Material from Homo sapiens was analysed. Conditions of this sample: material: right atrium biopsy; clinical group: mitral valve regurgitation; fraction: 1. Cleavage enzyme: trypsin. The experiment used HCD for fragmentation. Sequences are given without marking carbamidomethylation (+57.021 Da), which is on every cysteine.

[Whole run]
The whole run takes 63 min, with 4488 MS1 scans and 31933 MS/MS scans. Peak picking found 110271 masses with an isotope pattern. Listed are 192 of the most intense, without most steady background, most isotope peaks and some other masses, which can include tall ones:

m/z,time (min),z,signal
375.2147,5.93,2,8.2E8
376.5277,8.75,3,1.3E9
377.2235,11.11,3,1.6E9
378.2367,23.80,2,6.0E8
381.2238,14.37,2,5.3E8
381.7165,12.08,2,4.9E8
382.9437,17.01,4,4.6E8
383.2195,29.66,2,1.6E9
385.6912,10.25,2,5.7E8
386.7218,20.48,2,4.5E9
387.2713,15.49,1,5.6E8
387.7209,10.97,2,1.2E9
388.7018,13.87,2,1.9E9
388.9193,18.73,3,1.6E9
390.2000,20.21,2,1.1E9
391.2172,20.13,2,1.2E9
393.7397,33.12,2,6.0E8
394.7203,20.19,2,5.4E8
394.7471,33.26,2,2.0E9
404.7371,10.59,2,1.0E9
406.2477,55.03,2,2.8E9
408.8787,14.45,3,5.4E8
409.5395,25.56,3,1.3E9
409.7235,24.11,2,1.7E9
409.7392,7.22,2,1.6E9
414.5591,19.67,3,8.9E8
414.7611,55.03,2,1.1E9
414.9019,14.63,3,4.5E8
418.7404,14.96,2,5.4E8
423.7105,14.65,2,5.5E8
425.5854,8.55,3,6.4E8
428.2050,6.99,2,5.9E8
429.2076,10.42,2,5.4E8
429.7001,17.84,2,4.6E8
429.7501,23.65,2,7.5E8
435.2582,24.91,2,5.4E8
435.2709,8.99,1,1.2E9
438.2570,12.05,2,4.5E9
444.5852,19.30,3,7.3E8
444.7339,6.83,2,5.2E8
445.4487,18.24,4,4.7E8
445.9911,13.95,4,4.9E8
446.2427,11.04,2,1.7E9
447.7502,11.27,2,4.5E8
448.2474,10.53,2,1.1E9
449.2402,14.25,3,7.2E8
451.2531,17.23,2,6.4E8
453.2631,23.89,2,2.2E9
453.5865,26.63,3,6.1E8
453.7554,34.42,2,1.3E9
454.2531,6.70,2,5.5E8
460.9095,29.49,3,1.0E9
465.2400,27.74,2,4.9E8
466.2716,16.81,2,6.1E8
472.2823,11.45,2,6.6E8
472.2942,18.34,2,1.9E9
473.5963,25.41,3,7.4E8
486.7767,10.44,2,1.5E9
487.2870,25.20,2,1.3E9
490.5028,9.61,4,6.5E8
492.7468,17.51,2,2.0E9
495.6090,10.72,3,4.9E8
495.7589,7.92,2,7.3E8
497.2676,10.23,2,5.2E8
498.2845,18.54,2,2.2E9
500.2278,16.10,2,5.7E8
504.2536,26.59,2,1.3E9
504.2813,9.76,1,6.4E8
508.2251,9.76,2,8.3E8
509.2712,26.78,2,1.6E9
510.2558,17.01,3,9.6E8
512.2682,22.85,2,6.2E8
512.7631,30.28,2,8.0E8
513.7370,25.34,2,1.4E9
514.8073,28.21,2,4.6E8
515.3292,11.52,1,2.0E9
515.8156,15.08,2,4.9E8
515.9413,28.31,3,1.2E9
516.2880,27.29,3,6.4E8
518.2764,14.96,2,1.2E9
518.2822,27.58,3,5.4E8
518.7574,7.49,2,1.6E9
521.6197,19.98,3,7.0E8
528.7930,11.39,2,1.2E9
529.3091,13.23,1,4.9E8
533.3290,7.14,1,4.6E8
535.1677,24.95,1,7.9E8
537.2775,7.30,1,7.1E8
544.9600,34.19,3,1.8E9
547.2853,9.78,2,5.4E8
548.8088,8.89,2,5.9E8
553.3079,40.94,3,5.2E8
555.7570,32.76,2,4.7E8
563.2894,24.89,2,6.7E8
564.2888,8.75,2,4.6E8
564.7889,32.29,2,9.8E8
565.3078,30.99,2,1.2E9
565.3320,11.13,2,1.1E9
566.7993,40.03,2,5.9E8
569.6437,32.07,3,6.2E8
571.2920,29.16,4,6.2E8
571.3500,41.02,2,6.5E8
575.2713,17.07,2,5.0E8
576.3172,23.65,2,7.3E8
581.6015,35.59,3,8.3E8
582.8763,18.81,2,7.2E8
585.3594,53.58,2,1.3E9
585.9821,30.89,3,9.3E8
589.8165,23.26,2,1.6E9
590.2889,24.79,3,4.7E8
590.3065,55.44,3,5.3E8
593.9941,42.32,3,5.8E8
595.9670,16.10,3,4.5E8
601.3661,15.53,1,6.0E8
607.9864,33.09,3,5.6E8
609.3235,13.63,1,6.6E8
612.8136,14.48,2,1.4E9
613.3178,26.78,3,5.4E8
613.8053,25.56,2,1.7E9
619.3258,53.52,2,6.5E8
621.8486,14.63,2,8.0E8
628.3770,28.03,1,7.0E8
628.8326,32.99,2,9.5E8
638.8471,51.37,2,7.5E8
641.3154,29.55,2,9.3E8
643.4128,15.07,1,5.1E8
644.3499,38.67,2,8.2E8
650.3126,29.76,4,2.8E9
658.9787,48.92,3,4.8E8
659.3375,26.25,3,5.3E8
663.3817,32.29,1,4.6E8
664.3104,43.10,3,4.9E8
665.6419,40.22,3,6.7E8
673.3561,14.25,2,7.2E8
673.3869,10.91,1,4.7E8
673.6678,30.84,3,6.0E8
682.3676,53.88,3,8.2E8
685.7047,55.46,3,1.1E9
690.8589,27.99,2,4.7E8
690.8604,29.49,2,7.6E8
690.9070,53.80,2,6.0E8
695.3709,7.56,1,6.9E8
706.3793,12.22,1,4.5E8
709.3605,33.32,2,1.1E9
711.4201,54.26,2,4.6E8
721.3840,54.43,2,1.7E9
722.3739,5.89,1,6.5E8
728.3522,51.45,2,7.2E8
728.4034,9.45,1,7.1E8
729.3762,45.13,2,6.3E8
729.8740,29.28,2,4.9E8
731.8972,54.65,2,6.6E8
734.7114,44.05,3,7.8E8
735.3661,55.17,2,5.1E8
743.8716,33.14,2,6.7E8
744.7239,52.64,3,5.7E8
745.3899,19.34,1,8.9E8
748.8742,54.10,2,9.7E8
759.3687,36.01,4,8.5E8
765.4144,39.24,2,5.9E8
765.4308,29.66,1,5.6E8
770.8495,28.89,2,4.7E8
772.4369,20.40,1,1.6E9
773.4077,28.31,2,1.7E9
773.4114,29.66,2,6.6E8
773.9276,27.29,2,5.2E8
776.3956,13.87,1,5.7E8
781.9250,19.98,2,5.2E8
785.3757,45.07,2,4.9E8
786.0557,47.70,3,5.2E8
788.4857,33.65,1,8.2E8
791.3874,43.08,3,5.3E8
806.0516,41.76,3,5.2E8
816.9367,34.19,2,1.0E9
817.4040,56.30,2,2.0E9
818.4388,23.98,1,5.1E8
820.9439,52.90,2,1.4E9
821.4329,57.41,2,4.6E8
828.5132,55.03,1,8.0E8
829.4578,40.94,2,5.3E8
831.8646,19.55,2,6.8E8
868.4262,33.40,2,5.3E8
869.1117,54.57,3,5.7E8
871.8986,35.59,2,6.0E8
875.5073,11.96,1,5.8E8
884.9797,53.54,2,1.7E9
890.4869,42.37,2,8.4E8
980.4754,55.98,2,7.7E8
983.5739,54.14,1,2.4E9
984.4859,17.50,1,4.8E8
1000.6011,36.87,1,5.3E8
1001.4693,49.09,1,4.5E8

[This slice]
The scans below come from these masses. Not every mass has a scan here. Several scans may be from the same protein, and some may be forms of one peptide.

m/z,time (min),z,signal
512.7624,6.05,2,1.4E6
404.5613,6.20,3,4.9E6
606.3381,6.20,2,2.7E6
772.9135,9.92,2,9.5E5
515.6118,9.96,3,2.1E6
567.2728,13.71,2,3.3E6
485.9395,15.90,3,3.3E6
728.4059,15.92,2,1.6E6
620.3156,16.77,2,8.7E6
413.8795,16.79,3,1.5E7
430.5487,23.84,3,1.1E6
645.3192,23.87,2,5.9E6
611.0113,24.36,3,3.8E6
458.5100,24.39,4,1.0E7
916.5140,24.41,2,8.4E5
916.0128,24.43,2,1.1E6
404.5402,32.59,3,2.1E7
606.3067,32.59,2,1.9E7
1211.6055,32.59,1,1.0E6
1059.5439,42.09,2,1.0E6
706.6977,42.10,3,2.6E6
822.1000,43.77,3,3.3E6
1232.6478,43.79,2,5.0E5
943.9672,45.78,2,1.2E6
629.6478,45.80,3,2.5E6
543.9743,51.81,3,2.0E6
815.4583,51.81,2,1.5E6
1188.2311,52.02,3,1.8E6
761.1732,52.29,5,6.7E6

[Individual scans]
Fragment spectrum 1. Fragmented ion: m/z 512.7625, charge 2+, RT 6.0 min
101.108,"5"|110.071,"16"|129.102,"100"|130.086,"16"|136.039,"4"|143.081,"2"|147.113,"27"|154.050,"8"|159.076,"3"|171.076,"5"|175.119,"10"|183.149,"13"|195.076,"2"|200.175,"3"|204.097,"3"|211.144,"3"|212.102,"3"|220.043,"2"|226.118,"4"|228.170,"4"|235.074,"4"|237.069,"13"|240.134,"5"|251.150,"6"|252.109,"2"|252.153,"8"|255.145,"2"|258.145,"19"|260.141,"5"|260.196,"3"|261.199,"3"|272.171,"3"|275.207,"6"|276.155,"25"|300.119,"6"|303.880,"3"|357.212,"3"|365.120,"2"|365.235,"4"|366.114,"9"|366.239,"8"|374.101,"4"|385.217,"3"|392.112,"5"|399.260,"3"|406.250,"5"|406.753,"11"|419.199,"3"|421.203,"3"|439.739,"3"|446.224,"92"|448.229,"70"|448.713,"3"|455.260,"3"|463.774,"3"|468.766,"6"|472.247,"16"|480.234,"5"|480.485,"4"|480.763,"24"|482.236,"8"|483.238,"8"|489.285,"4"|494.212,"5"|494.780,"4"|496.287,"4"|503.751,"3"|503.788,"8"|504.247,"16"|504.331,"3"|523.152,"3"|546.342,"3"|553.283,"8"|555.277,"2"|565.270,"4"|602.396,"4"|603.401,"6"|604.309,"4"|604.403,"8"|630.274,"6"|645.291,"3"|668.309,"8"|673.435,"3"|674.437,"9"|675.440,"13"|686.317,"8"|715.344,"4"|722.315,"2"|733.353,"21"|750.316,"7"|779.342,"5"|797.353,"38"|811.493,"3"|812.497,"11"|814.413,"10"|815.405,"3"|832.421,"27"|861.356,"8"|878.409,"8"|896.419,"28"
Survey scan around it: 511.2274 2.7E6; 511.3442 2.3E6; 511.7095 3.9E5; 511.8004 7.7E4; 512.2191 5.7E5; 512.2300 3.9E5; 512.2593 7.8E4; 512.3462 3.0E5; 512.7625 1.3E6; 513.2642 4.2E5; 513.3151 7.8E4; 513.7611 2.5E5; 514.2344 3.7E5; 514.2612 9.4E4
Likeliest peptide: KVEDM[+15.9949]MKK (prob. 90%); or KVEDMM[+15.9949]KK (prob. 5%)
Localization is not certain.
From: Elongation factor 2 (EEF2, P13639)
Ions assigned, taking the likeliest candidate: a1 (101.108); y1-18 (129.102); y1-17 (130.086); y1 (147.113); a2 (200.175); b2-17 (211.144); b2 (228.170); y2 (275.207); b3 (357.212); internal EDM[+15.9949]-18 (374.101); internal EDM[+15.9949] (392.112); y3 (406.250); y7^2 (448.713); precursor-64^2 (480.763); y4-64 (489.285); precursor-18^2 (503.751); precursor-17^2 (504.247); internal EDM[+15.9949]M (523.152); y4 (553.283); b5-64 (555.277); y5-64 (604.309); y5 (668.309); b6-64 (686.317); a6 (722.315); y6-64 (733.353); b6 (750.316); y6-18 (779.342); y6 (797.353); b7-64 (814.413); y7-64 (832.421); b7 (878.409); y7 (896.419)

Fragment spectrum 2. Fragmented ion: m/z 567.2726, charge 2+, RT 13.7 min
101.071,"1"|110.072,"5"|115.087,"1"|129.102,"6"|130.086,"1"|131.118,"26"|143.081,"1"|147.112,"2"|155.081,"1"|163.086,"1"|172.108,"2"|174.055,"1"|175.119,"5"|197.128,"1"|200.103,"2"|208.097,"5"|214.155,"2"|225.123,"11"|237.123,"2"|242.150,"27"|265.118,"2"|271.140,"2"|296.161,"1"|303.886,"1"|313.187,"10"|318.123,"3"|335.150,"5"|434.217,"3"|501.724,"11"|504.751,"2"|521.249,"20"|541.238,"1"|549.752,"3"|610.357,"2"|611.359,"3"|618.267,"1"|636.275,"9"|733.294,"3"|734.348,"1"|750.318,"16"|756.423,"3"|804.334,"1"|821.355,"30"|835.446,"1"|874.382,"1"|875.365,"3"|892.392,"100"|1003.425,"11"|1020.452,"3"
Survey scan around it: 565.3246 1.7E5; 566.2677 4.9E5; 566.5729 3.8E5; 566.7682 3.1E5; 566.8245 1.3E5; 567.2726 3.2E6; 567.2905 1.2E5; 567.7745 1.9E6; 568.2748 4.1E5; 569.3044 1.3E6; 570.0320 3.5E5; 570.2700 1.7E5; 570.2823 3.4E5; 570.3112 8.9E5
Likeliest peptide: LQAANDSVCR (prob. 99%)
From: Biogenesis of lysosome-related organelles complex 1 subunit 5 (BLOC1S5, Q8TDH9)
Ions assigned: imm(Q) (101.071); internal AA-28 (115.087); internal AA (143.081); internal QA-28 (172.108); y1 (175.119); internal QA (200.103); a2 (214.155); b2-17 (225.123); b2 (242.150); internal QAA (271.140); b3-17 (296.161); b3 (313.187); y2-17 (318.123); y2 (335.150); y3 (434.217); y9-18^2 (501.724); y4 (521.249); y5-18 (618.267); y5 (636.275); y6-17 (733.294); y6 (750.318); y7-17 (804.334); y7 (821.355); y8-18 (874.382); y8-17 (875.365); y8 (892.392); y9-17 (1003.425); y9 (1020.452)

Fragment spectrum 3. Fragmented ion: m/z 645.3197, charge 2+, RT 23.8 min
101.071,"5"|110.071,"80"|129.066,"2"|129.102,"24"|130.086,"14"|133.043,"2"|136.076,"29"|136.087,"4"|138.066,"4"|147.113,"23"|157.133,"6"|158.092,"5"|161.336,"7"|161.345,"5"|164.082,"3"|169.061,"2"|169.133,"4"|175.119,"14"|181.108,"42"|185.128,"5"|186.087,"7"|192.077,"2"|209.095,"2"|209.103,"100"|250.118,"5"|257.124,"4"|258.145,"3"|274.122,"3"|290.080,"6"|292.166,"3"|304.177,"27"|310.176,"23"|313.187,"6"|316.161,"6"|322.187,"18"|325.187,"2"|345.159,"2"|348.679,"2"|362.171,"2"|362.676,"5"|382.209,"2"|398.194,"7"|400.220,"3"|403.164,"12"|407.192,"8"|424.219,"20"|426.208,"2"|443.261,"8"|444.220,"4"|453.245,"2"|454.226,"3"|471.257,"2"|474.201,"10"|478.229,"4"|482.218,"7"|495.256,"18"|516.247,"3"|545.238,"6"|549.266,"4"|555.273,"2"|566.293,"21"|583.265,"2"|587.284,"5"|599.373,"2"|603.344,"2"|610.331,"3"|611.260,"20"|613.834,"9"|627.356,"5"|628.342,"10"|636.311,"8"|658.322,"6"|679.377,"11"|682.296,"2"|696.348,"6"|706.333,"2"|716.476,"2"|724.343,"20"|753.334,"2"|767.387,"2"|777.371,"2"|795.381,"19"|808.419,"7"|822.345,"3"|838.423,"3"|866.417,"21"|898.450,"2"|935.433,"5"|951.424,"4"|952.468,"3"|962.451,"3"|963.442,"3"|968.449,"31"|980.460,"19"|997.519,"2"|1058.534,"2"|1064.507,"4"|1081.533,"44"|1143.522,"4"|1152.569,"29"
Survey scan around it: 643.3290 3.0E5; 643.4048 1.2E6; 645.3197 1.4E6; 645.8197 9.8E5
Likeliest peptide: HAICEIAANYK (prob. 99%)
From: Isoform 2 of Spectrin beta chain, erythrocytic (SPTB, P11277-2)
Ions assigned: imm(H) (110.071); y1-18 (129.102); y1-17 (130.086); imm(C(cam)) (133.043); imm(Y) (136.076); y1 (147.113); internal AI-28 (157.133); internal AN-28 (158.092); a2 (181.108); internal AI (185.128); internal AN (186.087); b2 (209.103); internal AAN (257.124); internal IC (274.122); internal CE (290.080); y2-18 (292.166); b3-18 (304.177); y2 (310.176); b3 (322.187); internal AIC (345.159); b6^2 (362.676); b7^2 (398.194); internal ICE (403.164); y3-17 (407.192); y3 (424.219); a4 (454.226); internal AICE (474.201); y4-17 (478.229); b4 (482.218); y4 (495.256); internal ICEI (516.247); y5-17 (549.266); y5 (566.293); a5 (583.265); b5 (611.260); precursor-18^2 (636.311); y6 (679.377); a6 (696.348); b6-18 (706.333); b6 (724.343); a7 (767.387); b7-18 (777.371); b7 (795.381); y7 (808.419); a8 (838.423); b8 (866.417); y8-17 (951.424); a9 (952.468); b9-18 (962.451); b9-17 (963.442); y8 (968.449); b9 (980.460); y9-17 (1064.507); y9 (1081.533); b10 (1143.522); y10 (1152.569)

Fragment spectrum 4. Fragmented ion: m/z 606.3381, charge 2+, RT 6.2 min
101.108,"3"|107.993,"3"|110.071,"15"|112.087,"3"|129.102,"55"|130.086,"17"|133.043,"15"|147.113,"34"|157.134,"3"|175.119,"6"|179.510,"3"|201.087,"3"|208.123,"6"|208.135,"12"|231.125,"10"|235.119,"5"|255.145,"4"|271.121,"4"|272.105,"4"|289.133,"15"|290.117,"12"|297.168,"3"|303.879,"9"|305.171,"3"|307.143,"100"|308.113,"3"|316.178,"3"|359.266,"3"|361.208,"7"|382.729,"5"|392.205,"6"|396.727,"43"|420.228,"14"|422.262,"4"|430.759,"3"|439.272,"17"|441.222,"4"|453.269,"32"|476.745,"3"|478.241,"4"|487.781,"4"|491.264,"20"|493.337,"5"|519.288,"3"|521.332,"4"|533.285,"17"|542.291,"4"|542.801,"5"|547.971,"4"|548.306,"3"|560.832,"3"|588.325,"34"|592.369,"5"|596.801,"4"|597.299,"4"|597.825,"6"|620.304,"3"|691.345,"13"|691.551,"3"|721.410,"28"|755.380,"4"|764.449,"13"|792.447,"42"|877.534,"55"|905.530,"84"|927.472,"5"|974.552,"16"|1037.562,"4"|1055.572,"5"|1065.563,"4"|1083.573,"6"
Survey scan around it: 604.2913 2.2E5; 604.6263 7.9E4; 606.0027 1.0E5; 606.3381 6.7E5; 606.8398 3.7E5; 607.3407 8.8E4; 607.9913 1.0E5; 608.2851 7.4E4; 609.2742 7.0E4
Likeliest peptide: RKHVAEAICK (prob. 99%)
From: Apolipoprotein B-100 (APOB, P04114)
Ions assigned: imm(K) (101.108); imm(H) (110.071); imm(R-17) (112.087); y1-18 (129.102); y1-17 (130.086); imm(C(cam)) (133.043); y1 (147.113); internal AE (201.087); y2-18 (289.133); y2-17 (290.117); y2 (307.143); b6^2 (361.208); b7^2 (396.727); y3 (420.228); b3 (422.262); b8^2 (453.269); y4 (491.264); a4 (493.337); b4 (521.332); b9^2 (533.285); b5 (592.369); precursor-17^2 (597.825); y5 (620.304); y6 (691.345); b6 (721.410); a7 (764.449); b7 (792.447); a8 (877.534); b8 (905.530); y8 (927.472); y9-18 (1037.562); y9 (1055.572); b9 (1065.563)

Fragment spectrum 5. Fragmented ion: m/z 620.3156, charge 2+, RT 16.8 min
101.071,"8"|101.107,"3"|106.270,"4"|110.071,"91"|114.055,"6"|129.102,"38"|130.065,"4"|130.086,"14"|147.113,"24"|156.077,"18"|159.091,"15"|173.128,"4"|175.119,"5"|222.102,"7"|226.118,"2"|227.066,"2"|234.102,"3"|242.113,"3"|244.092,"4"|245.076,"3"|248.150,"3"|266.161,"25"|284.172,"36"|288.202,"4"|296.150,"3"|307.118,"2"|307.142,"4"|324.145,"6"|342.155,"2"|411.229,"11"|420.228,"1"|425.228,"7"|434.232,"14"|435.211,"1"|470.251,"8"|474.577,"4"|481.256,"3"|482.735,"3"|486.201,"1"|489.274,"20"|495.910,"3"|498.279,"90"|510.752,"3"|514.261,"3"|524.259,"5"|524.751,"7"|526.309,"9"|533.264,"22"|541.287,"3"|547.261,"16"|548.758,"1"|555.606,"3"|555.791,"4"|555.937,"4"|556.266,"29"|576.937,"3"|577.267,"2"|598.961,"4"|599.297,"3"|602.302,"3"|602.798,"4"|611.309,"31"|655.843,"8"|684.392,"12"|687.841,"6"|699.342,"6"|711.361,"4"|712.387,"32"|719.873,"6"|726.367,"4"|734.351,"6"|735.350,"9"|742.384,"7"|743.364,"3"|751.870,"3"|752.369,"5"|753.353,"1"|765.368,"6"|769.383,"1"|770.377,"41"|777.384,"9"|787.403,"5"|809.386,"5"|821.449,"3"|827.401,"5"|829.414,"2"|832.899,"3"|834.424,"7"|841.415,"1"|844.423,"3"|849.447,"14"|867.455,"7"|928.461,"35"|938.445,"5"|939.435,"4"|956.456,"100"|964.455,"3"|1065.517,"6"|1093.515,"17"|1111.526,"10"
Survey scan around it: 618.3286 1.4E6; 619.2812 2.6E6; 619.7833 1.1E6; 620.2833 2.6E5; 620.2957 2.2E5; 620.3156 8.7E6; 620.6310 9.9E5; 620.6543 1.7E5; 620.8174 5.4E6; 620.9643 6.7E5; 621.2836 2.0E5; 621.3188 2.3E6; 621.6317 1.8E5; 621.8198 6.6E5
Likeliest peptide: EDIRNAAWHK (prob. 99%)
From: Protein NipSnap homolog 2 (NIPSNAP2, O75323)
Ions assigned: imm(K) (101.107); imm(H) (110.071); y1-18 (129.102); y1-17 (130.086); y1 (147.113); imm(W) (159.091); b2-18 (227.066); b2 (245.076); y2-18 (266.161); y2 (284.172); internal WH-28 (296.150); internal WH (324.145); y3 (470.251); y8^2 (498.279); b4 (514.261); y4-17 (524.259); y4 (541.287); b9^2 (547.261); y9^2 (555.791); precursor-18^2 (611.309); b6 (699.342); y6 (726.367); a7 (742.384); b7-18 (752.369); b7-17 (753.353); b7 (770.377); a8 (928.461); b8-18 (938.445); b8-17 (939.435); b8 (956.456); a9 (1065.517); b9 (1093.515)

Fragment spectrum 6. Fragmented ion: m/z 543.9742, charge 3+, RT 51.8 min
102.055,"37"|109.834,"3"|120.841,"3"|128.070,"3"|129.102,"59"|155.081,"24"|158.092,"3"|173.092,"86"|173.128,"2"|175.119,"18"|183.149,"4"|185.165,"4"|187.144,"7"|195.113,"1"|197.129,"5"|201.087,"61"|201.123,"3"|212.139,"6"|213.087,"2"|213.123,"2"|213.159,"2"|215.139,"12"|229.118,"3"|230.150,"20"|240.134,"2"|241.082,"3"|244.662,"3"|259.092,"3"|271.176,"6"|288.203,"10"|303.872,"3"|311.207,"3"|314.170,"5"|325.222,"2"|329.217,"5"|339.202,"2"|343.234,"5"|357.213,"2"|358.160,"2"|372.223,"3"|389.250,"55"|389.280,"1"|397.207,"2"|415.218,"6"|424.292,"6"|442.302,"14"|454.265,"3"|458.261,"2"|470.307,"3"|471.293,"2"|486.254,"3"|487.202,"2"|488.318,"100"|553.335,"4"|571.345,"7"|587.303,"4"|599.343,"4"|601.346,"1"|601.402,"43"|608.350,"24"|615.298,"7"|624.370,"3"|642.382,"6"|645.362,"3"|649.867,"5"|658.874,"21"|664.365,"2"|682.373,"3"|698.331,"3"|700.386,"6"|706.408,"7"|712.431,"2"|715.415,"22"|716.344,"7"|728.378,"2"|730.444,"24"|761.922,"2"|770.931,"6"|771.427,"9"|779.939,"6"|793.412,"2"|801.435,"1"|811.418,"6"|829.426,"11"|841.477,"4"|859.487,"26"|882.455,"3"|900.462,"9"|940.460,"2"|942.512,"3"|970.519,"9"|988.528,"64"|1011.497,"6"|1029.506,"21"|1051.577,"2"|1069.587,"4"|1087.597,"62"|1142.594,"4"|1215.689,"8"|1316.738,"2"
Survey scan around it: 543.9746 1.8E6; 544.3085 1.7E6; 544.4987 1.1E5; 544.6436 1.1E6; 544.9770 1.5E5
Likeliest peptide: AELTKVEEEIVTLR (prob. 99%)
From: Tumor protein D54 (TPD52L2, O43399)
Ions assigned: imm(E) (102.055); y1-17 (158.092); a2 (173.092); internal VT-28 (173.128); y1 (175.119); internal IV-28 (185.165); internal LT-28 (187.144); internal LT-18 (197.129); b2 (201.087); internal VT (201.123); internal TK-18 (212.139); internal IV (213.159); internal LT (215.139); internal VE (229.118); internal TK (230.150); internal EE-18 (241.082); y4^2 (244.662); internal EE (259.092); y2-17 (271.176); y2 (288.203); internal TKV-18 (311.207); b3 (314.170); internal LTK-18 (325.222); internal TKV (329.217); internal LTK (343.234); y6-17^2 (357.213); internal VEE (358.160); y3-17 (372.223); y3 (389.250); b4-18 (397.207); b4 (415.218); internal LTKV (442.302); internal TKVE (458.261); y4-18 (470.307); y4-17 (471.293); y8-17^2 (486.254); internal VEEE (487.202); y4 (488.318); y10-18^2 (599.343); y5 (601.402); y10^2 (608.350); b6-18 (624.370); b6 (642.382); y11-18^2 (649.867); y11^2 (658.874); y12-18^2 (706.408); y6-18 (712.431); y12^2 (715.415); y6 (730.444); y13-18^2 (770.931); b7 (771.427); y13^2 (779.939); y7-18 (841.477); y7 (859.487); b8-18 (882.455); b8 (900.462); y8-18 (970.519); y8 (988.528); b9-18 (1011.497); b9 (1029.506); y9-18 (1069.587); y9 (1087.597); b10 (1142.594); y10 (1215.689); y11 (1316.738)

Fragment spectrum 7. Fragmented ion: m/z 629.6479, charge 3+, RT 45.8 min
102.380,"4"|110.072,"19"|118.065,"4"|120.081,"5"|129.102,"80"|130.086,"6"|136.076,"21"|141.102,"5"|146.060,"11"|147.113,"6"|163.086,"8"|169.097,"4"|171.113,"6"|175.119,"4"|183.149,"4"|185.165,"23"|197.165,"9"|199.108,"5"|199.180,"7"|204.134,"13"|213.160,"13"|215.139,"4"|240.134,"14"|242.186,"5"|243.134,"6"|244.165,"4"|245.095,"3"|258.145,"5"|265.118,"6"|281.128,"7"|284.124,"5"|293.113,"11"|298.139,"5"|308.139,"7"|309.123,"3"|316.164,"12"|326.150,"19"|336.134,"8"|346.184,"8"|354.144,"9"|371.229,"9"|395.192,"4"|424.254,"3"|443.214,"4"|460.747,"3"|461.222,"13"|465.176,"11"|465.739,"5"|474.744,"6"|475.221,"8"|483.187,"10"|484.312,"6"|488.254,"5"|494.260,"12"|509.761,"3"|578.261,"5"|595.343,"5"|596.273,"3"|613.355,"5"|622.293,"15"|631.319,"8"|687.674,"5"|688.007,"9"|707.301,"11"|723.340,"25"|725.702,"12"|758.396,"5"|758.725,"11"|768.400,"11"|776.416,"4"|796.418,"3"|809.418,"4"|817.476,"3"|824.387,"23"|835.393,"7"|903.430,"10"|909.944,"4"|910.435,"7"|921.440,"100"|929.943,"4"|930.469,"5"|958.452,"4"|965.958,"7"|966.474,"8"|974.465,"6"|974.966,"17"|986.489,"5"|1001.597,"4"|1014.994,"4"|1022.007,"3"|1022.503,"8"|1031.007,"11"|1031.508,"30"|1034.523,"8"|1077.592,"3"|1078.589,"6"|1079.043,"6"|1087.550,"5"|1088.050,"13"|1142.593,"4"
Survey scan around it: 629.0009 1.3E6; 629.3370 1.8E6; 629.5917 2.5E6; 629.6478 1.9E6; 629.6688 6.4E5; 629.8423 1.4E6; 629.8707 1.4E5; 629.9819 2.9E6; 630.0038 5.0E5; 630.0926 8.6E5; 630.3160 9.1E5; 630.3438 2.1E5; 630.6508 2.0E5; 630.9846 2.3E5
Likeliest peptide: W[+3.9949]YEIEKIPTTFENGR (prob. 85%); or something unlisted (prob. 15%)
From: Apolipoprotein D (APOD, P05090)
Ions assigned: imm(F) (120.081); imm(Y) (136.076); a1 (163.086); y1 (175.119); a2 (326.150); b2-18 (336.134); y3 (346.184); b2 (354.144); internal IEK (371.229); y8^2 (461.222); b3-18 (465.176); b7-18^2 (474.744); y4 (475.221); b3 (483.187); internal IEKI (484.312); b4-18 (578.261); b4 (596.273); y5 (622.293); b5-18 (707.301); y6 (723.340); y13-18^2 (758.396); y7 (824.387); b6-18 (835.393); y8-18 (903.430); y8 (921.440); y9 (1034.523)

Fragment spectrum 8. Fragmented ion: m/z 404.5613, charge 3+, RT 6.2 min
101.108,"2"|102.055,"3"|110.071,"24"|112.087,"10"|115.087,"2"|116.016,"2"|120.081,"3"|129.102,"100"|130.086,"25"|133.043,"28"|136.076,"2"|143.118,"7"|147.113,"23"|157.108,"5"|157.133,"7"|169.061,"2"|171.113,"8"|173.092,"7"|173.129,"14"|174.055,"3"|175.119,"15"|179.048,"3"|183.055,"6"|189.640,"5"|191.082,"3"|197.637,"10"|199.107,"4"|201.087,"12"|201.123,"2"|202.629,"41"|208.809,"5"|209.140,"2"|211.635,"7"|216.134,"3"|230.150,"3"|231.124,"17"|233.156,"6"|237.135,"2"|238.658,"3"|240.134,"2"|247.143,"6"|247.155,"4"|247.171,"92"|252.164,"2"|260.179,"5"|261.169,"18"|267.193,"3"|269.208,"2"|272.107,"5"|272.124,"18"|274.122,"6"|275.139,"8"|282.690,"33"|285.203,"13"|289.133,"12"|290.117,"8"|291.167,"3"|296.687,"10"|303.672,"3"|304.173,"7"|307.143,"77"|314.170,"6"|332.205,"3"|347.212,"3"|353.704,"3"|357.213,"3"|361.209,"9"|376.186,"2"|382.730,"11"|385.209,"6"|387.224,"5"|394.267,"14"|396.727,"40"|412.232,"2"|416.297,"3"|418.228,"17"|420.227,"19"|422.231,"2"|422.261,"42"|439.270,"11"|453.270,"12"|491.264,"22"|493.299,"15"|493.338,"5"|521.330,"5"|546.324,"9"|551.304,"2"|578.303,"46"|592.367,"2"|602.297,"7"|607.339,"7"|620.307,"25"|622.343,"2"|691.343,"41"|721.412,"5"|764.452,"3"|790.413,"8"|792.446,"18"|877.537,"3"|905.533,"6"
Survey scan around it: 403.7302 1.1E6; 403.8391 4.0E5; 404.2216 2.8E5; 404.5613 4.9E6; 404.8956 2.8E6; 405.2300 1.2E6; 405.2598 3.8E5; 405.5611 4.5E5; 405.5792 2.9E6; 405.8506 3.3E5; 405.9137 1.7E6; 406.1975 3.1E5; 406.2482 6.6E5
The same neutral mass as scan 4, at another charge and at about the same time. The peaks in common include scan 4's b8, b8^2, y1, y2, y3, y4, y5 and y6.
Likeliest peptide: RKHVAEAICK (prob. 99%)
From: Apolipoprotein B-100 (APOB, P04114)
Ions assigned: imm(K) (101.108); imm(E) (102.055); imm(H) (110.071); imm(R-17) (112.087); y1-18 (129.102); y1-17 (130.086); imm(C(cam)) (133.043); internal VA-28 (143.118); y1 (147.113); internal VA (171.113); internal AE-28 (173.092); internal AE (201.087); b3-18^2 (202.629); internal HV-28 (209.140); b3^2 (211.635); internal HV (237.135); b4-18^2 (252.164); b4^2 (261.169); b2-18 (267.193); internal AEA (272.124); internal IC (274.122); b2 (285.203); y2-18 (289.133); y2-17 (290.117); b5^2 (296.687); y2 (307.143); internal EAI (314.170); b6^2 (361.209); internal AEAI (385.209); a3 (394.267); b7^2 (396.727); y3 (420.227); b3 (422.261); b8^2 (453.270); y4 (491.264); a4 (493.338); b4 (521.330); b5 (592.367); y5-18 (602.297); y5 (620.307); y6 (691.343); b6 (721.412); a7 (764.452); y7 (790.413); b7 (792.446); a8 (877.537); b8 (905.533)

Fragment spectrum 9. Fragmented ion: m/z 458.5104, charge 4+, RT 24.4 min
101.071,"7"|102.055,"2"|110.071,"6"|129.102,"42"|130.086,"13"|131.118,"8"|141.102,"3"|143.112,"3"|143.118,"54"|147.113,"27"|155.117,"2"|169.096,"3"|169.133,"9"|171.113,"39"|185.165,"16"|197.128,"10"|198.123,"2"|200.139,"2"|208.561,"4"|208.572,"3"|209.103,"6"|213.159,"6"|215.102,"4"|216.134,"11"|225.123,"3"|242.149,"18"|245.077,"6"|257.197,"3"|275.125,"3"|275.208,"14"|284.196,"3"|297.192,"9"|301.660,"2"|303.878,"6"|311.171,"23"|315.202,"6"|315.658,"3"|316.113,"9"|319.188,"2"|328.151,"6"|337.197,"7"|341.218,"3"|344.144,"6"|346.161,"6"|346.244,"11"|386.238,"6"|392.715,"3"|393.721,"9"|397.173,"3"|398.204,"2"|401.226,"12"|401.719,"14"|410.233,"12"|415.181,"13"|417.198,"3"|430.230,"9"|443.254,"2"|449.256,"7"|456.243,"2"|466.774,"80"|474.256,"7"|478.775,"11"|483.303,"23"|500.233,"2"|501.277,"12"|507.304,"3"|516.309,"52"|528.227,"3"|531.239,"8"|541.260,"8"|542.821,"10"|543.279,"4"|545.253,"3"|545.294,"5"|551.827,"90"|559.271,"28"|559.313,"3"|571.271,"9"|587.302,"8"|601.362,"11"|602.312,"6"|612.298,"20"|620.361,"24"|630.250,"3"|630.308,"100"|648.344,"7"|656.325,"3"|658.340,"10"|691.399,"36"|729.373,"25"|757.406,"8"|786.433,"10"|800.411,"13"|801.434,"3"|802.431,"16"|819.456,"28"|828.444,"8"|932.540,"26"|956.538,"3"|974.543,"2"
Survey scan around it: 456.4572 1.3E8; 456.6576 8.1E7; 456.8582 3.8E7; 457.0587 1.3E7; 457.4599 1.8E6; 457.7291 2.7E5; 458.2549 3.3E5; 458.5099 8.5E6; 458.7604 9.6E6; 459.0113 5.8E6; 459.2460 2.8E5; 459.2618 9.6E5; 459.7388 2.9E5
Likeliest peptide: SKVDEAVAVLQAHHAKK (prob. 99%)
From: Polyadenylate-binding protein 4 (PABPC4, Q13310)
Ions assigned: imm(Q) (101.071); imm(E) (102.055); imm(H) (110.071); y1-18 (129.102); y1-17 (130.086); internal AV-28 (143.118); y1 (147.113); internal AV (171.113); internal VL-28 (185.165); b2-18 (198.123); internal AK (200.139); internal AH (209.103); internal VL (213.159); internal VD (215.102); b2 (216.134); internal LQ (242.149); internal DE (245.077); y2-18 (257.197); internal HH (275.125); y2 (275.208); internal AVL (284.196); b3-18 (297.192); b3 (315.202); b6^2 (315.658); internal DEA (316.113); internal HAK (337.197); internal VLQ (341.218); internal VDE (344.144); internal AHH (346.161); y3 (346.244); y7-17^2 (401.719); y7^2 (410.233); internal VDEA (415.181); internal AHHA (417.198); b4 (430.230); y8^2 (466.774); internal HHAK (474.256); y4 (483.303); y9^2 (516.309); b5-18 (541.260); y10^2 (551.827); b5 (559.271); y11^2 (601.362); a6 (602.312); b6-18 (612.298); y5 (620.361); b6 (630.308); y6 (691.399); b7 (729.373); b8 (800.411); y7-17 (802.431); y7 (819.456); y8 (932.540)

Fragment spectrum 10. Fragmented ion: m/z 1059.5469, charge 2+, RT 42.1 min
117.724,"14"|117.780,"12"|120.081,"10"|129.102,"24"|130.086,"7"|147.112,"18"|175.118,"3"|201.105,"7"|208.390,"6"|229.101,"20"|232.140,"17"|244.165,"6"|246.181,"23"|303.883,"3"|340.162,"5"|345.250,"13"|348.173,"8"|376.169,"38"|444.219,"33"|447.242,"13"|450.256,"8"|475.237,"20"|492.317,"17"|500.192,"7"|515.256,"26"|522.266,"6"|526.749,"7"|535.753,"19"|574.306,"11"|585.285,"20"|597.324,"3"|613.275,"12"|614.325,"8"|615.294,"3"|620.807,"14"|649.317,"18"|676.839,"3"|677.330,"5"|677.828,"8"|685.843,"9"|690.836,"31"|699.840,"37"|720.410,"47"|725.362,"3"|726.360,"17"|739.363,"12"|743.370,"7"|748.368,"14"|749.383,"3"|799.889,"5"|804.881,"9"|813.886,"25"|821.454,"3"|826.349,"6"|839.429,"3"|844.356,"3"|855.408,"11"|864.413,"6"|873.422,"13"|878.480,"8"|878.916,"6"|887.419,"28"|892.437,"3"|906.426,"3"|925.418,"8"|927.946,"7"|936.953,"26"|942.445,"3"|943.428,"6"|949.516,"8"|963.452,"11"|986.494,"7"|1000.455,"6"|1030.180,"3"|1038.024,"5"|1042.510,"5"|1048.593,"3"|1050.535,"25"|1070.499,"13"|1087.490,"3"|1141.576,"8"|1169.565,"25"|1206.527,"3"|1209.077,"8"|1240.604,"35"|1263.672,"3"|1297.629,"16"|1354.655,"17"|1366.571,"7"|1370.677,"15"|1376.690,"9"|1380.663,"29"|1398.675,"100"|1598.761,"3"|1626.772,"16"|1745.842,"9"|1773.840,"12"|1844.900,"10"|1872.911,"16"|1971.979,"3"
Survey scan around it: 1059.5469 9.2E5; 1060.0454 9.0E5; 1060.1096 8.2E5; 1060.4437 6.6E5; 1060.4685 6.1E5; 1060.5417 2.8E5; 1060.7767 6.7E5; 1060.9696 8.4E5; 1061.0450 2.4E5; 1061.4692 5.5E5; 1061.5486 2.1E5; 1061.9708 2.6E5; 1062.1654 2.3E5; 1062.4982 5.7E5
Likeliest peptide: RGHVFEESQVAGTPMFVVK (prob. 99%)
From: Elongation factor 2 (EEF2, P13639)
Ions assigned: imm(F) (120.081); y1-18 (129.102); y1-17 (130.086); y1 (147.112); internal PM-28 (201.105); internal PM (229.101); y2 (246.181); y3 (345.250); internal PMF (376.169); b4 (450.256); internal PMFV (475.237); y4 (492.317); b9-18^2 (526.749); b9^2 (535.753); internal PMFVV (574.306); b10^2 (585.285); b5 (597.324); b11^2 (620.807); b12^2 (649.317); b13-18^2 (690.836); b13^2 (699.840); y6 (720.410); b6 (726.360); b14-18^2 (739.363); b14^2 (748.368); b15-18^2 (804.881); b15^2 (813.886); y7 (821.454); b7 (855.408); y8 (878.480); b16-17^2 (878.916); b16^2 (887.419); b8-17 (925.418); b17-18^2 (927.946); b17^2 (936.953); b8 (942.445); y9 (949.516); b18^2 (986.494); a9 (1042.510); y10 (1048.593); precursor-18^2 (1050.535); b9 (1070.499); a10 (1141.576); b10 (1169.565); b11 (1240.604); y12 (1263.672); b12 (1297.629); a13 (1370.677); b13-18 (1380.663); b13 (1398.675); b15 (1626.772); a16 (1745.842); b16 (1773.840); a17 (1844.900); b17 (1872.911); b18 (1971.979)

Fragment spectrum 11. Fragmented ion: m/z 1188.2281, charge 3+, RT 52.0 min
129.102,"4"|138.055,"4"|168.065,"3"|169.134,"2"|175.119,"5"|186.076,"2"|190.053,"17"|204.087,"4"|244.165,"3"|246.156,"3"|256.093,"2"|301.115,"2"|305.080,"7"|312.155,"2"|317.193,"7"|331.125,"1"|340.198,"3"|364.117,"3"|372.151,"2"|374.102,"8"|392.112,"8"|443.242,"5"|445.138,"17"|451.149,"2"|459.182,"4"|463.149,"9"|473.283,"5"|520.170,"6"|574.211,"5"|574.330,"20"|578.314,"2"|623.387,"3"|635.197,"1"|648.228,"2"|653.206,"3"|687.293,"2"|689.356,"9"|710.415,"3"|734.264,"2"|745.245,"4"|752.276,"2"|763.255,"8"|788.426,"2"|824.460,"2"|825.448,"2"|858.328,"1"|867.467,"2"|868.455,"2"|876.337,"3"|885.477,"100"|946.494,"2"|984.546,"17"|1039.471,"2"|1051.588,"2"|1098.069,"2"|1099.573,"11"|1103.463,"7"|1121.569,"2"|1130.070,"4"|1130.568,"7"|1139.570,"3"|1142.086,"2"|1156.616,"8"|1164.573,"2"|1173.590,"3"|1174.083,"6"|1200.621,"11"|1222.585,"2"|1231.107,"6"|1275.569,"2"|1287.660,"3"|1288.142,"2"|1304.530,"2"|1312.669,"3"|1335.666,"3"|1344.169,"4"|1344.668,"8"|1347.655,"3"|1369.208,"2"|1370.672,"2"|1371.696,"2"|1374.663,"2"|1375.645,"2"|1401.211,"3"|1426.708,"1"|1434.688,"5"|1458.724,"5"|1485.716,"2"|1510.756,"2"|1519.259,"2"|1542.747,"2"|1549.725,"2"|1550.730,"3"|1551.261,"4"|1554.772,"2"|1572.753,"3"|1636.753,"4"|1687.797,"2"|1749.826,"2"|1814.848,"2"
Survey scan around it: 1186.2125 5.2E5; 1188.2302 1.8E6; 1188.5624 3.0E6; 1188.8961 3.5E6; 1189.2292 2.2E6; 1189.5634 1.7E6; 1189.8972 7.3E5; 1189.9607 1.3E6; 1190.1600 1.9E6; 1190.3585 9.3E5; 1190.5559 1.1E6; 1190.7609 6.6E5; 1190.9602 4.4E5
Likeliest peptide: [+42.0106]-M[+15.9949]DSAGQDINLNSPNKGLLSDSM[+15.9949]TDVPVDTGVAAR (prob. 99%)
From: Tumor protein D54 (TPD52L2, O43399)
Ions assigned: y1 (175.119); b1 (190.053); y2 (246.156); internal GQD (301.115); b2 (305.080); internal DVP (312.155); y3 (317.193); internal DSAG (331.125); internal PNK (340.198); a3 (364.117); internal AGQD (372.151); b3-18 (374.102); b3 (392.112); y9^2 (443.242); b4-18 (445.138); internal DSM[+15.9949]T (451.149); b4 (463.149); y5 (473.283); b5 (520.170); y6 (574.330); internal PNKGLL (623.387); b6 (648.228); y7 (689.356); b7-18 (745.245); b7 (763.255); y8 (788.426); b8-18 (858.328); y9-18 (867.467); y9-17 (868.455); b8 (876.337); y9 (885.477); y10 (984.546); b10-64 (1039.471); y22-64^2 (1098.069); y11 (1099.573); b10 (1103.463); y22^2 (1130.070); y22^2+i (1130.568); y23-18^2 (1164.573); y23^2 (1173.590); y23^2+i (1174.083); y12 (1200.621); b12 (1304.530); y26-17^2 (1335.666); y26^2 (1344.169); y26^2+i (1344.668); y13 (1347.655); y14 (1434.688); y15-64 (1485.716); y15 (1549.725); y15+i (1550.730); y16-64 (1572.753); y16 (1636.753); y17 (1749.826)

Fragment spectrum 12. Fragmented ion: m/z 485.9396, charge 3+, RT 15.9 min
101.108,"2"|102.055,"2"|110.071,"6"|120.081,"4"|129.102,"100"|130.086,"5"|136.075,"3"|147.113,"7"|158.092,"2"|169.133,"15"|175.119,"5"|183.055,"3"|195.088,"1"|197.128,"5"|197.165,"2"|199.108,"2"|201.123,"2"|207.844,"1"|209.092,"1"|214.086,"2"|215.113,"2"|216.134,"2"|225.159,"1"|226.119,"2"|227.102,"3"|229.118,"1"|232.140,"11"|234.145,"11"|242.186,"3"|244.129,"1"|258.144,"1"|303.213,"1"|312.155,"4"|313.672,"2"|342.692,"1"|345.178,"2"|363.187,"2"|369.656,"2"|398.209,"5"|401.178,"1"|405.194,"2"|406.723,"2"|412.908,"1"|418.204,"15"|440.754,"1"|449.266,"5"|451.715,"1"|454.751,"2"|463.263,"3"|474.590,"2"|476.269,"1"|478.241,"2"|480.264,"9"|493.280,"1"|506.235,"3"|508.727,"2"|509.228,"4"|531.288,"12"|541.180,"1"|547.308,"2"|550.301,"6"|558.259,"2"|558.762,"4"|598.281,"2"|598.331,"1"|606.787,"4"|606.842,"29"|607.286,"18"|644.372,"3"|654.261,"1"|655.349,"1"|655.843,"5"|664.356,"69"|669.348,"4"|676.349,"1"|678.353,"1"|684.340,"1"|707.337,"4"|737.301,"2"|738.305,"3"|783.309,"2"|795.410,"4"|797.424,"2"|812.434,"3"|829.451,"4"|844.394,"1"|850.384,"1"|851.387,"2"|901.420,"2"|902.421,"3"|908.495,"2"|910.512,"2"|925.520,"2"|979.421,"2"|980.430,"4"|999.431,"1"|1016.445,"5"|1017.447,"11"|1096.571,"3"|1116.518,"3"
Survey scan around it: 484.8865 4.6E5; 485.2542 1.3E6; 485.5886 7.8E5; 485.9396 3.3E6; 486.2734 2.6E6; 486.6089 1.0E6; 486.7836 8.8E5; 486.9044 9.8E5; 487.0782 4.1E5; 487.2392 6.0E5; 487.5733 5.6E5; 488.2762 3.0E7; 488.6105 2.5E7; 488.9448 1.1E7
Likeliest peptide: KDLNRGQIIGEGR (prob. 99%)
From: Small ribosomal subunit protein uS5m (MRPS5, P82675)
Ions assigned: a1 (101.108); imm(E) (102.055); y1-17 (158.092); y1 (175.119); internal DL-28 (201.123); y2-17 (215.113); a2 (216.134); b2-18 (226.119); b2-17 (227.102); internal DL (229.118); y2 (232.140); b2 (244.129); b6^2 (342.692); b7-17^2 (398.209); y4-17 (401.178); b7^2 (406.723); y4 (418.204); b8-17^2 (454.751); b8^2 (463.263); precursor-17^3 (480.264); y9^2 (493.280); y5 (531.288); y10^2 (550.301); y11-17^2 (598.331); y11^2 (606.842); y6 (644.372); y12-18^2 (655.349); y12-17^2 (655.843); y12^2 (664.356); b7-17 (795.410); b7 (812.434); y8 (829.451); b8-17 (908.495); b8 (925.520)

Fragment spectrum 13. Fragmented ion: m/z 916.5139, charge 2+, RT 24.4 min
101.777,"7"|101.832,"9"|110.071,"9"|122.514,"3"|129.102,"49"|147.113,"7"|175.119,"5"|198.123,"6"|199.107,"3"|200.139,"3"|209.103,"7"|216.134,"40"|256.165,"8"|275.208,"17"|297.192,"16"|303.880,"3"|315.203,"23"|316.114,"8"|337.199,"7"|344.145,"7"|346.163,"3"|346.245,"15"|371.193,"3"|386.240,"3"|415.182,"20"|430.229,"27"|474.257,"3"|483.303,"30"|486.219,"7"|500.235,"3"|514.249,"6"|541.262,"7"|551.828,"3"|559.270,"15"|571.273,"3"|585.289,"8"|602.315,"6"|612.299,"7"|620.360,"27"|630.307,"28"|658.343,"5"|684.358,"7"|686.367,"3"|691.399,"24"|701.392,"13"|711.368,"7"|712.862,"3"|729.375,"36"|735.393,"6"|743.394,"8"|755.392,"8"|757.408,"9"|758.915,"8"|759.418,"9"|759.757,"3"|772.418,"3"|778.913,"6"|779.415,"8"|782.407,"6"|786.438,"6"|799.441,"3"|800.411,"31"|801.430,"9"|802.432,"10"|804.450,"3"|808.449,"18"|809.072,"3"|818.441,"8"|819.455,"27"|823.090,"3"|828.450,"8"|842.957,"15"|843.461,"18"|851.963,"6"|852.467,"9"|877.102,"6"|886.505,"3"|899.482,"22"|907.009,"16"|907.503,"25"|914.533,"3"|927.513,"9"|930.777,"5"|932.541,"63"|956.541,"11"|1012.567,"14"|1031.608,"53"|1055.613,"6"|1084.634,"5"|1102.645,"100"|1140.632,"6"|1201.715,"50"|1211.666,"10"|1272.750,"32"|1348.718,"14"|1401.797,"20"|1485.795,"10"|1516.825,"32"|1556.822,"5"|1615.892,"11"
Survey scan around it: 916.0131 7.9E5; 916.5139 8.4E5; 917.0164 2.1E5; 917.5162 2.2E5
Likeliest peptide: SKVDEAVAVLQAHHAKK at M+1 (prob. 99%)
From: Polyadenylate-binding protein 4 (PABPC4, Q13310)
Ions assigned: imm(H) (110.071); y1-18 (129.102); y1 (147.113); b2-18 (198.123); b2-17 (199.107); internal AK (200.139); internal AH (209.103); b2 (216.134); y2 (275.208); b3-18 (297.192); b3 (315.203); internal DEA (316.114); internal HAK (337.199); internal VDE (344.145); internal AHH (346.163); y3 (346.245); internal EAVA (371.193); internal VDEA (415.182); b4 (430.229); internal HHAK (474.257); y4 (483.303); b5-18 (541.262); y10^2 (551.828); b5 (559.270); a6 (602.315); b6-18 (612.299); y5 (620.360); b6 (630.307); y6 (691.399); y13^2 (701.392); b7-18 (711.368); b7 (729.375); b14^2 (743.394); y14^2 (758.915); y14^2+i (759.418); a8 (772.418); b15^2 (778.913); b15^2+i (779.415); b8-18 (782.407); y15-18^2 (799.441); b8 (800.411); y7-17 (802.432); y15^2 (808.449); y7 (819.455); b16^2 (842.957); b16^2+i (843.461); b9 (899.482); precursor-18^2 (907.009); precursor-17^2 (907.503); y8 (932.541); b10 (1012.567); y9 (1031.608); y10 (1102.645); b11 (1140.632); y11 (1201.715); b12 (1211.666); y12 (1272.750); b13 (1348.718); y13 (1401.797); b14 (1485.795); y14 (1516.825); b15 (1556.822); y15 (1615.892)

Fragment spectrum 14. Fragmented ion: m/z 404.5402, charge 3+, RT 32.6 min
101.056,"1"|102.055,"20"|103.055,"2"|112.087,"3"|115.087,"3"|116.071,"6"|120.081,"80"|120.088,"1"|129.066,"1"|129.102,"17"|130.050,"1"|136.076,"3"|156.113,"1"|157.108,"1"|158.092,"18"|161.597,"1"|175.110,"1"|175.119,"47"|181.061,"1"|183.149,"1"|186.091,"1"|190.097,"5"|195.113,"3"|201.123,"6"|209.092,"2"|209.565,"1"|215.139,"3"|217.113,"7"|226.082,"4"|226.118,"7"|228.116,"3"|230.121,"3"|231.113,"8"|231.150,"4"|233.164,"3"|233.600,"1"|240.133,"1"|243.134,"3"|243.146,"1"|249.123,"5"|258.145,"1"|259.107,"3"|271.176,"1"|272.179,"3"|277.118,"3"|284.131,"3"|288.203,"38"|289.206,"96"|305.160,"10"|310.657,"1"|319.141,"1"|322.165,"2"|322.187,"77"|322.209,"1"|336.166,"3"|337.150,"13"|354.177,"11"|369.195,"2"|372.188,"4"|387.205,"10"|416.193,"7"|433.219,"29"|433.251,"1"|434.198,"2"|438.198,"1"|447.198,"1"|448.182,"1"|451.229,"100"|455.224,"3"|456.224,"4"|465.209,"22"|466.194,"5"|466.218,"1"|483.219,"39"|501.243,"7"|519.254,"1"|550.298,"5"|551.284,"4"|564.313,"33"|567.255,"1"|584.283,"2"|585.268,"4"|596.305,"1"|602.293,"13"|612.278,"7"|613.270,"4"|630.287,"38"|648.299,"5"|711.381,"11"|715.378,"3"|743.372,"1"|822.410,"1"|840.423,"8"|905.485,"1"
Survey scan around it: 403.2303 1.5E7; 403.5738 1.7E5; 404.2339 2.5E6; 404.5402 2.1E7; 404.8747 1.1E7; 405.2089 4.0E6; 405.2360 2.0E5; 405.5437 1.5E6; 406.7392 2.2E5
Likeliest peptide: ENKEFLEFR (prob. 99%)
From: Protein NipSnap homolog 2 (NIPSNAP2, O75323)
Ions assigned: a1 (102.055); imm(R-17) (112.087); imm(F) (120.081); y1-18 (157.108); y1-17 (158.092); y2^2 (161.597); y1 (175.119); internal LE-28 (215.139); y3-18^2 (217.113); b2-18 (226.082); y3^2 (226.118); internal KE-18 (240.133); internal LE (243.134); internal NK (243.146); internal EF-28 (249.123); internal KE (258.145); internal EF-18 (259.107); internal EF (277.118); y2-17 (305.160); y2 (322.187); b3-18 (354.177); b3 (372.188); y3-18 (433.219); y3-17 (434.198); y3 (451.229); b4-18 (483.219); b8^2 (519.254); y4 (564.313); b5-18 (630.287); b5 (648.299); y5 (711.381); b6-18 (743.372); y6-18 (822.410); y6 (840.423)

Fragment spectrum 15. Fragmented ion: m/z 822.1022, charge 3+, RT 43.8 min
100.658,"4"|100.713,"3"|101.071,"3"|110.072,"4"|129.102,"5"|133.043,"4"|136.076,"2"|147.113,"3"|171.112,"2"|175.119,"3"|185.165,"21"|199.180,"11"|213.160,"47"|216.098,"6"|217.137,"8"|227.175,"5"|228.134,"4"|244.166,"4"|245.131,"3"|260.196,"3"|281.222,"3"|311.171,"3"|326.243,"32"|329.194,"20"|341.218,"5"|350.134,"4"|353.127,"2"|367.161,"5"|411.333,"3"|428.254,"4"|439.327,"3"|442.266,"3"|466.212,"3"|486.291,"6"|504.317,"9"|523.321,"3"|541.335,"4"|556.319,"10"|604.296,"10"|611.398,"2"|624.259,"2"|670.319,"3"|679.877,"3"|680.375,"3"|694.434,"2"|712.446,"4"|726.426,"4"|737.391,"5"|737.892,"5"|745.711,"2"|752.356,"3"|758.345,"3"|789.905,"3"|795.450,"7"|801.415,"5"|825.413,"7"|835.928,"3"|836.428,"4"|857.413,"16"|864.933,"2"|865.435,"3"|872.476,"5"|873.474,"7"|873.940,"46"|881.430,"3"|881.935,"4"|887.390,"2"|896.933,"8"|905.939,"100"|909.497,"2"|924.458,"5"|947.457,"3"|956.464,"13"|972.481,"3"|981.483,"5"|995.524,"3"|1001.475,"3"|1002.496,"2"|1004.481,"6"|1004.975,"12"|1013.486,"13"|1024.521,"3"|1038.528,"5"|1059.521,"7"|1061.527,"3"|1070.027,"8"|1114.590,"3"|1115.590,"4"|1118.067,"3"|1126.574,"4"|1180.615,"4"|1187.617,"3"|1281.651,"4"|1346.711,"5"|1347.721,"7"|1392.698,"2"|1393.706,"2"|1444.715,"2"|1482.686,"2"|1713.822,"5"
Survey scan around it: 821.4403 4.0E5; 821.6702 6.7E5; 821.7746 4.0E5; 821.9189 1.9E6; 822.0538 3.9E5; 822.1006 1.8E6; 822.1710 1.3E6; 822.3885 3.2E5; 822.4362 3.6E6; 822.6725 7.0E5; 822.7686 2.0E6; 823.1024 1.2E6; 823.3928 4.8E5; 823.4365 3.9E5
Likeliest peptide: LVLINTPPGDQEKGEM[+15.9949]GLGAVPGR (prob. 99%)
From: Putative hydroxypyruvate isomerase (HYI, Q5T013)
Ions assigned: imm(Q) (101.071); internal GL (171.112); y1 (175.119); a2 (185.165); internal LI-28 (199.180); b2 (213.160); internal NT (216.098); internal LI (227.175); internal IN (228.134); b3 (326.243); y3 (329.194); internal LIN (341.218); internal PPGD (367.161); a4 (411.333); b4 (439.327); internal LINT (442.266); y6 (556.319); internal PPGDQE (624.259); y8 (726.426); y17-64^2 (825.413); y17^2 (857.413); y18-64^2 (873.940); y18-18^2 (896.933); y18^2 (905.939); y19-18^2 (947.457); y19^2 (956.464); y20-64^2 (981.483); y11-64 (995.524); y10 (1002.496); y20-18^2 (1004.481); y20-17^2 (1004.975); y20^2 (1013.486); y11 (1059.521); y21^2 (1070.027); y22^2 (1126.574); y12 (1187.617); y14 (1444.715); y17 (1713.822)

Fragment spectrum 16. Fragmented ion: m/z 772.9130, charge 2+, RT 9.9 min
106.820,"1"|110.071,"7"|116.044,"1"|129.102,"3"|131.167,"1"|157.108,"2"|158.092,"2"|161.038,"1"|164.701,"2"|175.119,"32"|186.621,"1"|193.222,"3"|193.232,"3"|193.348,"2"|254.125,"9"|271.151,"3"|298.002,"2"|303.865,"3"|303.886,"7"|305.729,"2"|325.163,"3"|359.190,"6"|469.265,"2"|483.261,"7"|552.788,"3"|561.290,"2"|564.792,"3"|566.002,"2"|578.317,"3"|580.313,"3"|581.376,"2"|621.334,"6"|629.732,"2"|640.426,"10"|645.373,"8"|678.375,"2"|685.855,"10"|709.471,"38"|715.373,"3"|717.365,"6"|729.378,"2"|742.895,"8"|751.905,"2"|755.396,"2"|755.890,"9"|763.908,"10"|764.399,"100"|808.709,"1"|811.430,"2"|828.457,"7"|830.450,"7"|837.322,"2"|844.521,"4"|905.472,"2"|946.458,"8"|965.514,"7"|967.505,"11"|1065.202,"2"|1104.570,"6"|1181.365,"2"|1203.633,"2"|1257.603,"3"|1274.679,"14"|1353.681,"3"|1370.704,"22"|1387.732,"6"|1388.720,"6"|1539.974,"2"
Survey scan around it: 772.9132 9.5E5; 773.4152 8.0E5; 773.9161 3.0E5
Likeliest peptide: NRAVHHLHYIER (prob. 99%)
From: Small ribosomal subunit protein uS5m (MRPS5, P82675)
Ions assigned: imm(H) (110.071); y1-18 (157.108); y1-17 (158.092); y1 (175.119); b2-17 (254.125); b2 (271.151); b3-17 (325.163); b8^2 (483.261); y8^2 (552.788); b5-17 (561.290); b9^2 (564.792); b5 (578.317); y4 (580.313); b10^2 (621.334); b11^2 (685.855); b6 (715.373); y5 (717.365); precursor-18^2 (763.908); precursor-17^2 (764.399); b7-17 (811.430); b7 (828.457); y6 (830.450); b8 (965.514); y7 (967.505); y8 (1104.570); y9 (1203.633); y10 (1274.679); b11-17 (1353.681); b11 (1370.704)

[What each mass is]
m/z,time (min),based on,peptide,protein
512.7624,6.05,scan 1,KVEDM[+15.9949]MKK (site uncertain),EEF2
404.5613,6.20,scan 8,RKHVAEAICK,APOB
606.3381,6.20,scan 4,RKHVAEAICK,APOB
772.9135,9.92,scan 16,NRAVHHLHYIER,MRPS5
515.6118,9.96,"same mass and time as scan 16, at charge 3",NRAVHHLHYIER,MRPS5
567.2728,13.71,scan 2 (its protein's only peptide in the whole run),LQAANDSVCR,BLOC1S5 (rests on one peptide)
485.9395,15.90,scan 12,KDLNRGQIIGEGR,MRPS5
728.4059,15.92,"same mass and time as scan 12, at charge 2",KDLNRGQIIGEGR,MRPS5
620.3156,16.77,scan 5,EDIRNAAWHK,NIPSNAP2
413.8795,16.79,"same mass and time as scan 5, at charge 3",EDIRNAAWHK,NIPSNAP2
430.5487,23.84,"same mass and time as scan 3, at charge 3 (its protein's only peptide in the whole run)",HAICEIAANYK,SPTB (rests on one peptide)
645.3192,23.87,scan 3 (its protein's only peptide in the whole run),HAICEIAANYK,SPTB (rests on one peptide)
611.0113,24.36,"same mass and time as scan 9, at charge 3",SKVDEAVAVLQAHHAKK,PABPC4
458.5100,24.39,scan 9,SKVDEAVAVLQAHHAKK,PABPC4
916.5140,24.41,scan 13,SKVDEAVAVLQAHHAKK at M+1,PABPC4
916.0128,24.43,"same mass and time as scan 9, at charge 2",SKVDEAVAVLQAHHAKK,PABPC4
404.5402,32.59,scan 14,ENKEFLEFR,NIPSNAP2
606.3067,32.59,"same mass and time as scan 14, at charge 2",ENKEFLEFR,NIPSNAP2
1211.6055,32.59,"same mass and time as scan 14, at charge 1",ENKEFLEFR,NIPSNAP2
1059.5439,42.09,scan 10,RGHVFEESQVAGTPMFVVK,EEF2
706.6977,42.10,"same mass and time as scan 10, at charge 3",RGHVFEESQVAGTPMFVVK,EEF2
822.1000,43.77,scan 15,LVLINTPPGDQEKGEM[+15.9949]GLGAVPGR,HYI
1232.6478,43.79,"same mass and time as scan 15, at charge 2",LVLINTPPGDQEKGEM[+15.9949]GLGAVPGR,HYI
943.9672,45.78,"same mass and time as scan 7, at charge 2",W[+3.9949]YEIEKIPTTFENGR,APOD
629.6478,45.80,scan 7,W[+3.9949]YEIEKIPTTFENGR,APOD
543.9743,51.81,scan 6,AELTKVEEEIVTLR,TPD52L2
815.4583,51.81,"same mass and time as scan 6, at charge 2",AELTKVEEEIVTLR,TPD52L2
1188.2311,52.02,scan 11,[+42.0106]-M[+15.9949]DSAGQDINLNSPNKGLLSDSM[+15.9949]TDVPVDTGVAAR,TPD52L2
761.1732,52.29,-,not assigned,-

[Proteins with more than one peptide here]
- Scans 1 and 10: 2 peptides of Elongation factor 2 (EEF2, P13639). These scans cover residues 252-259 and 767-785 of its 858 residues.
- Scans 5 and 14: 2 peptides of Protein NipSnap homolog 2 (NIPSNAP2, O75323). These scans cover residues 146-154 and 246-255 of its 286 residues.
- Scans 6 and 11: 2 peptides of Tumor protein D54 (TPD52L2, O43399). These scans cover residues 1-34 and 51-64 of its 206 residues.
- Scans 12 and 16: 2 peptides of Small ribosomal subunit protein uS5m (MRPS5, P82675). These scans cover residues 124-136 and 273-284 of its 430 residues.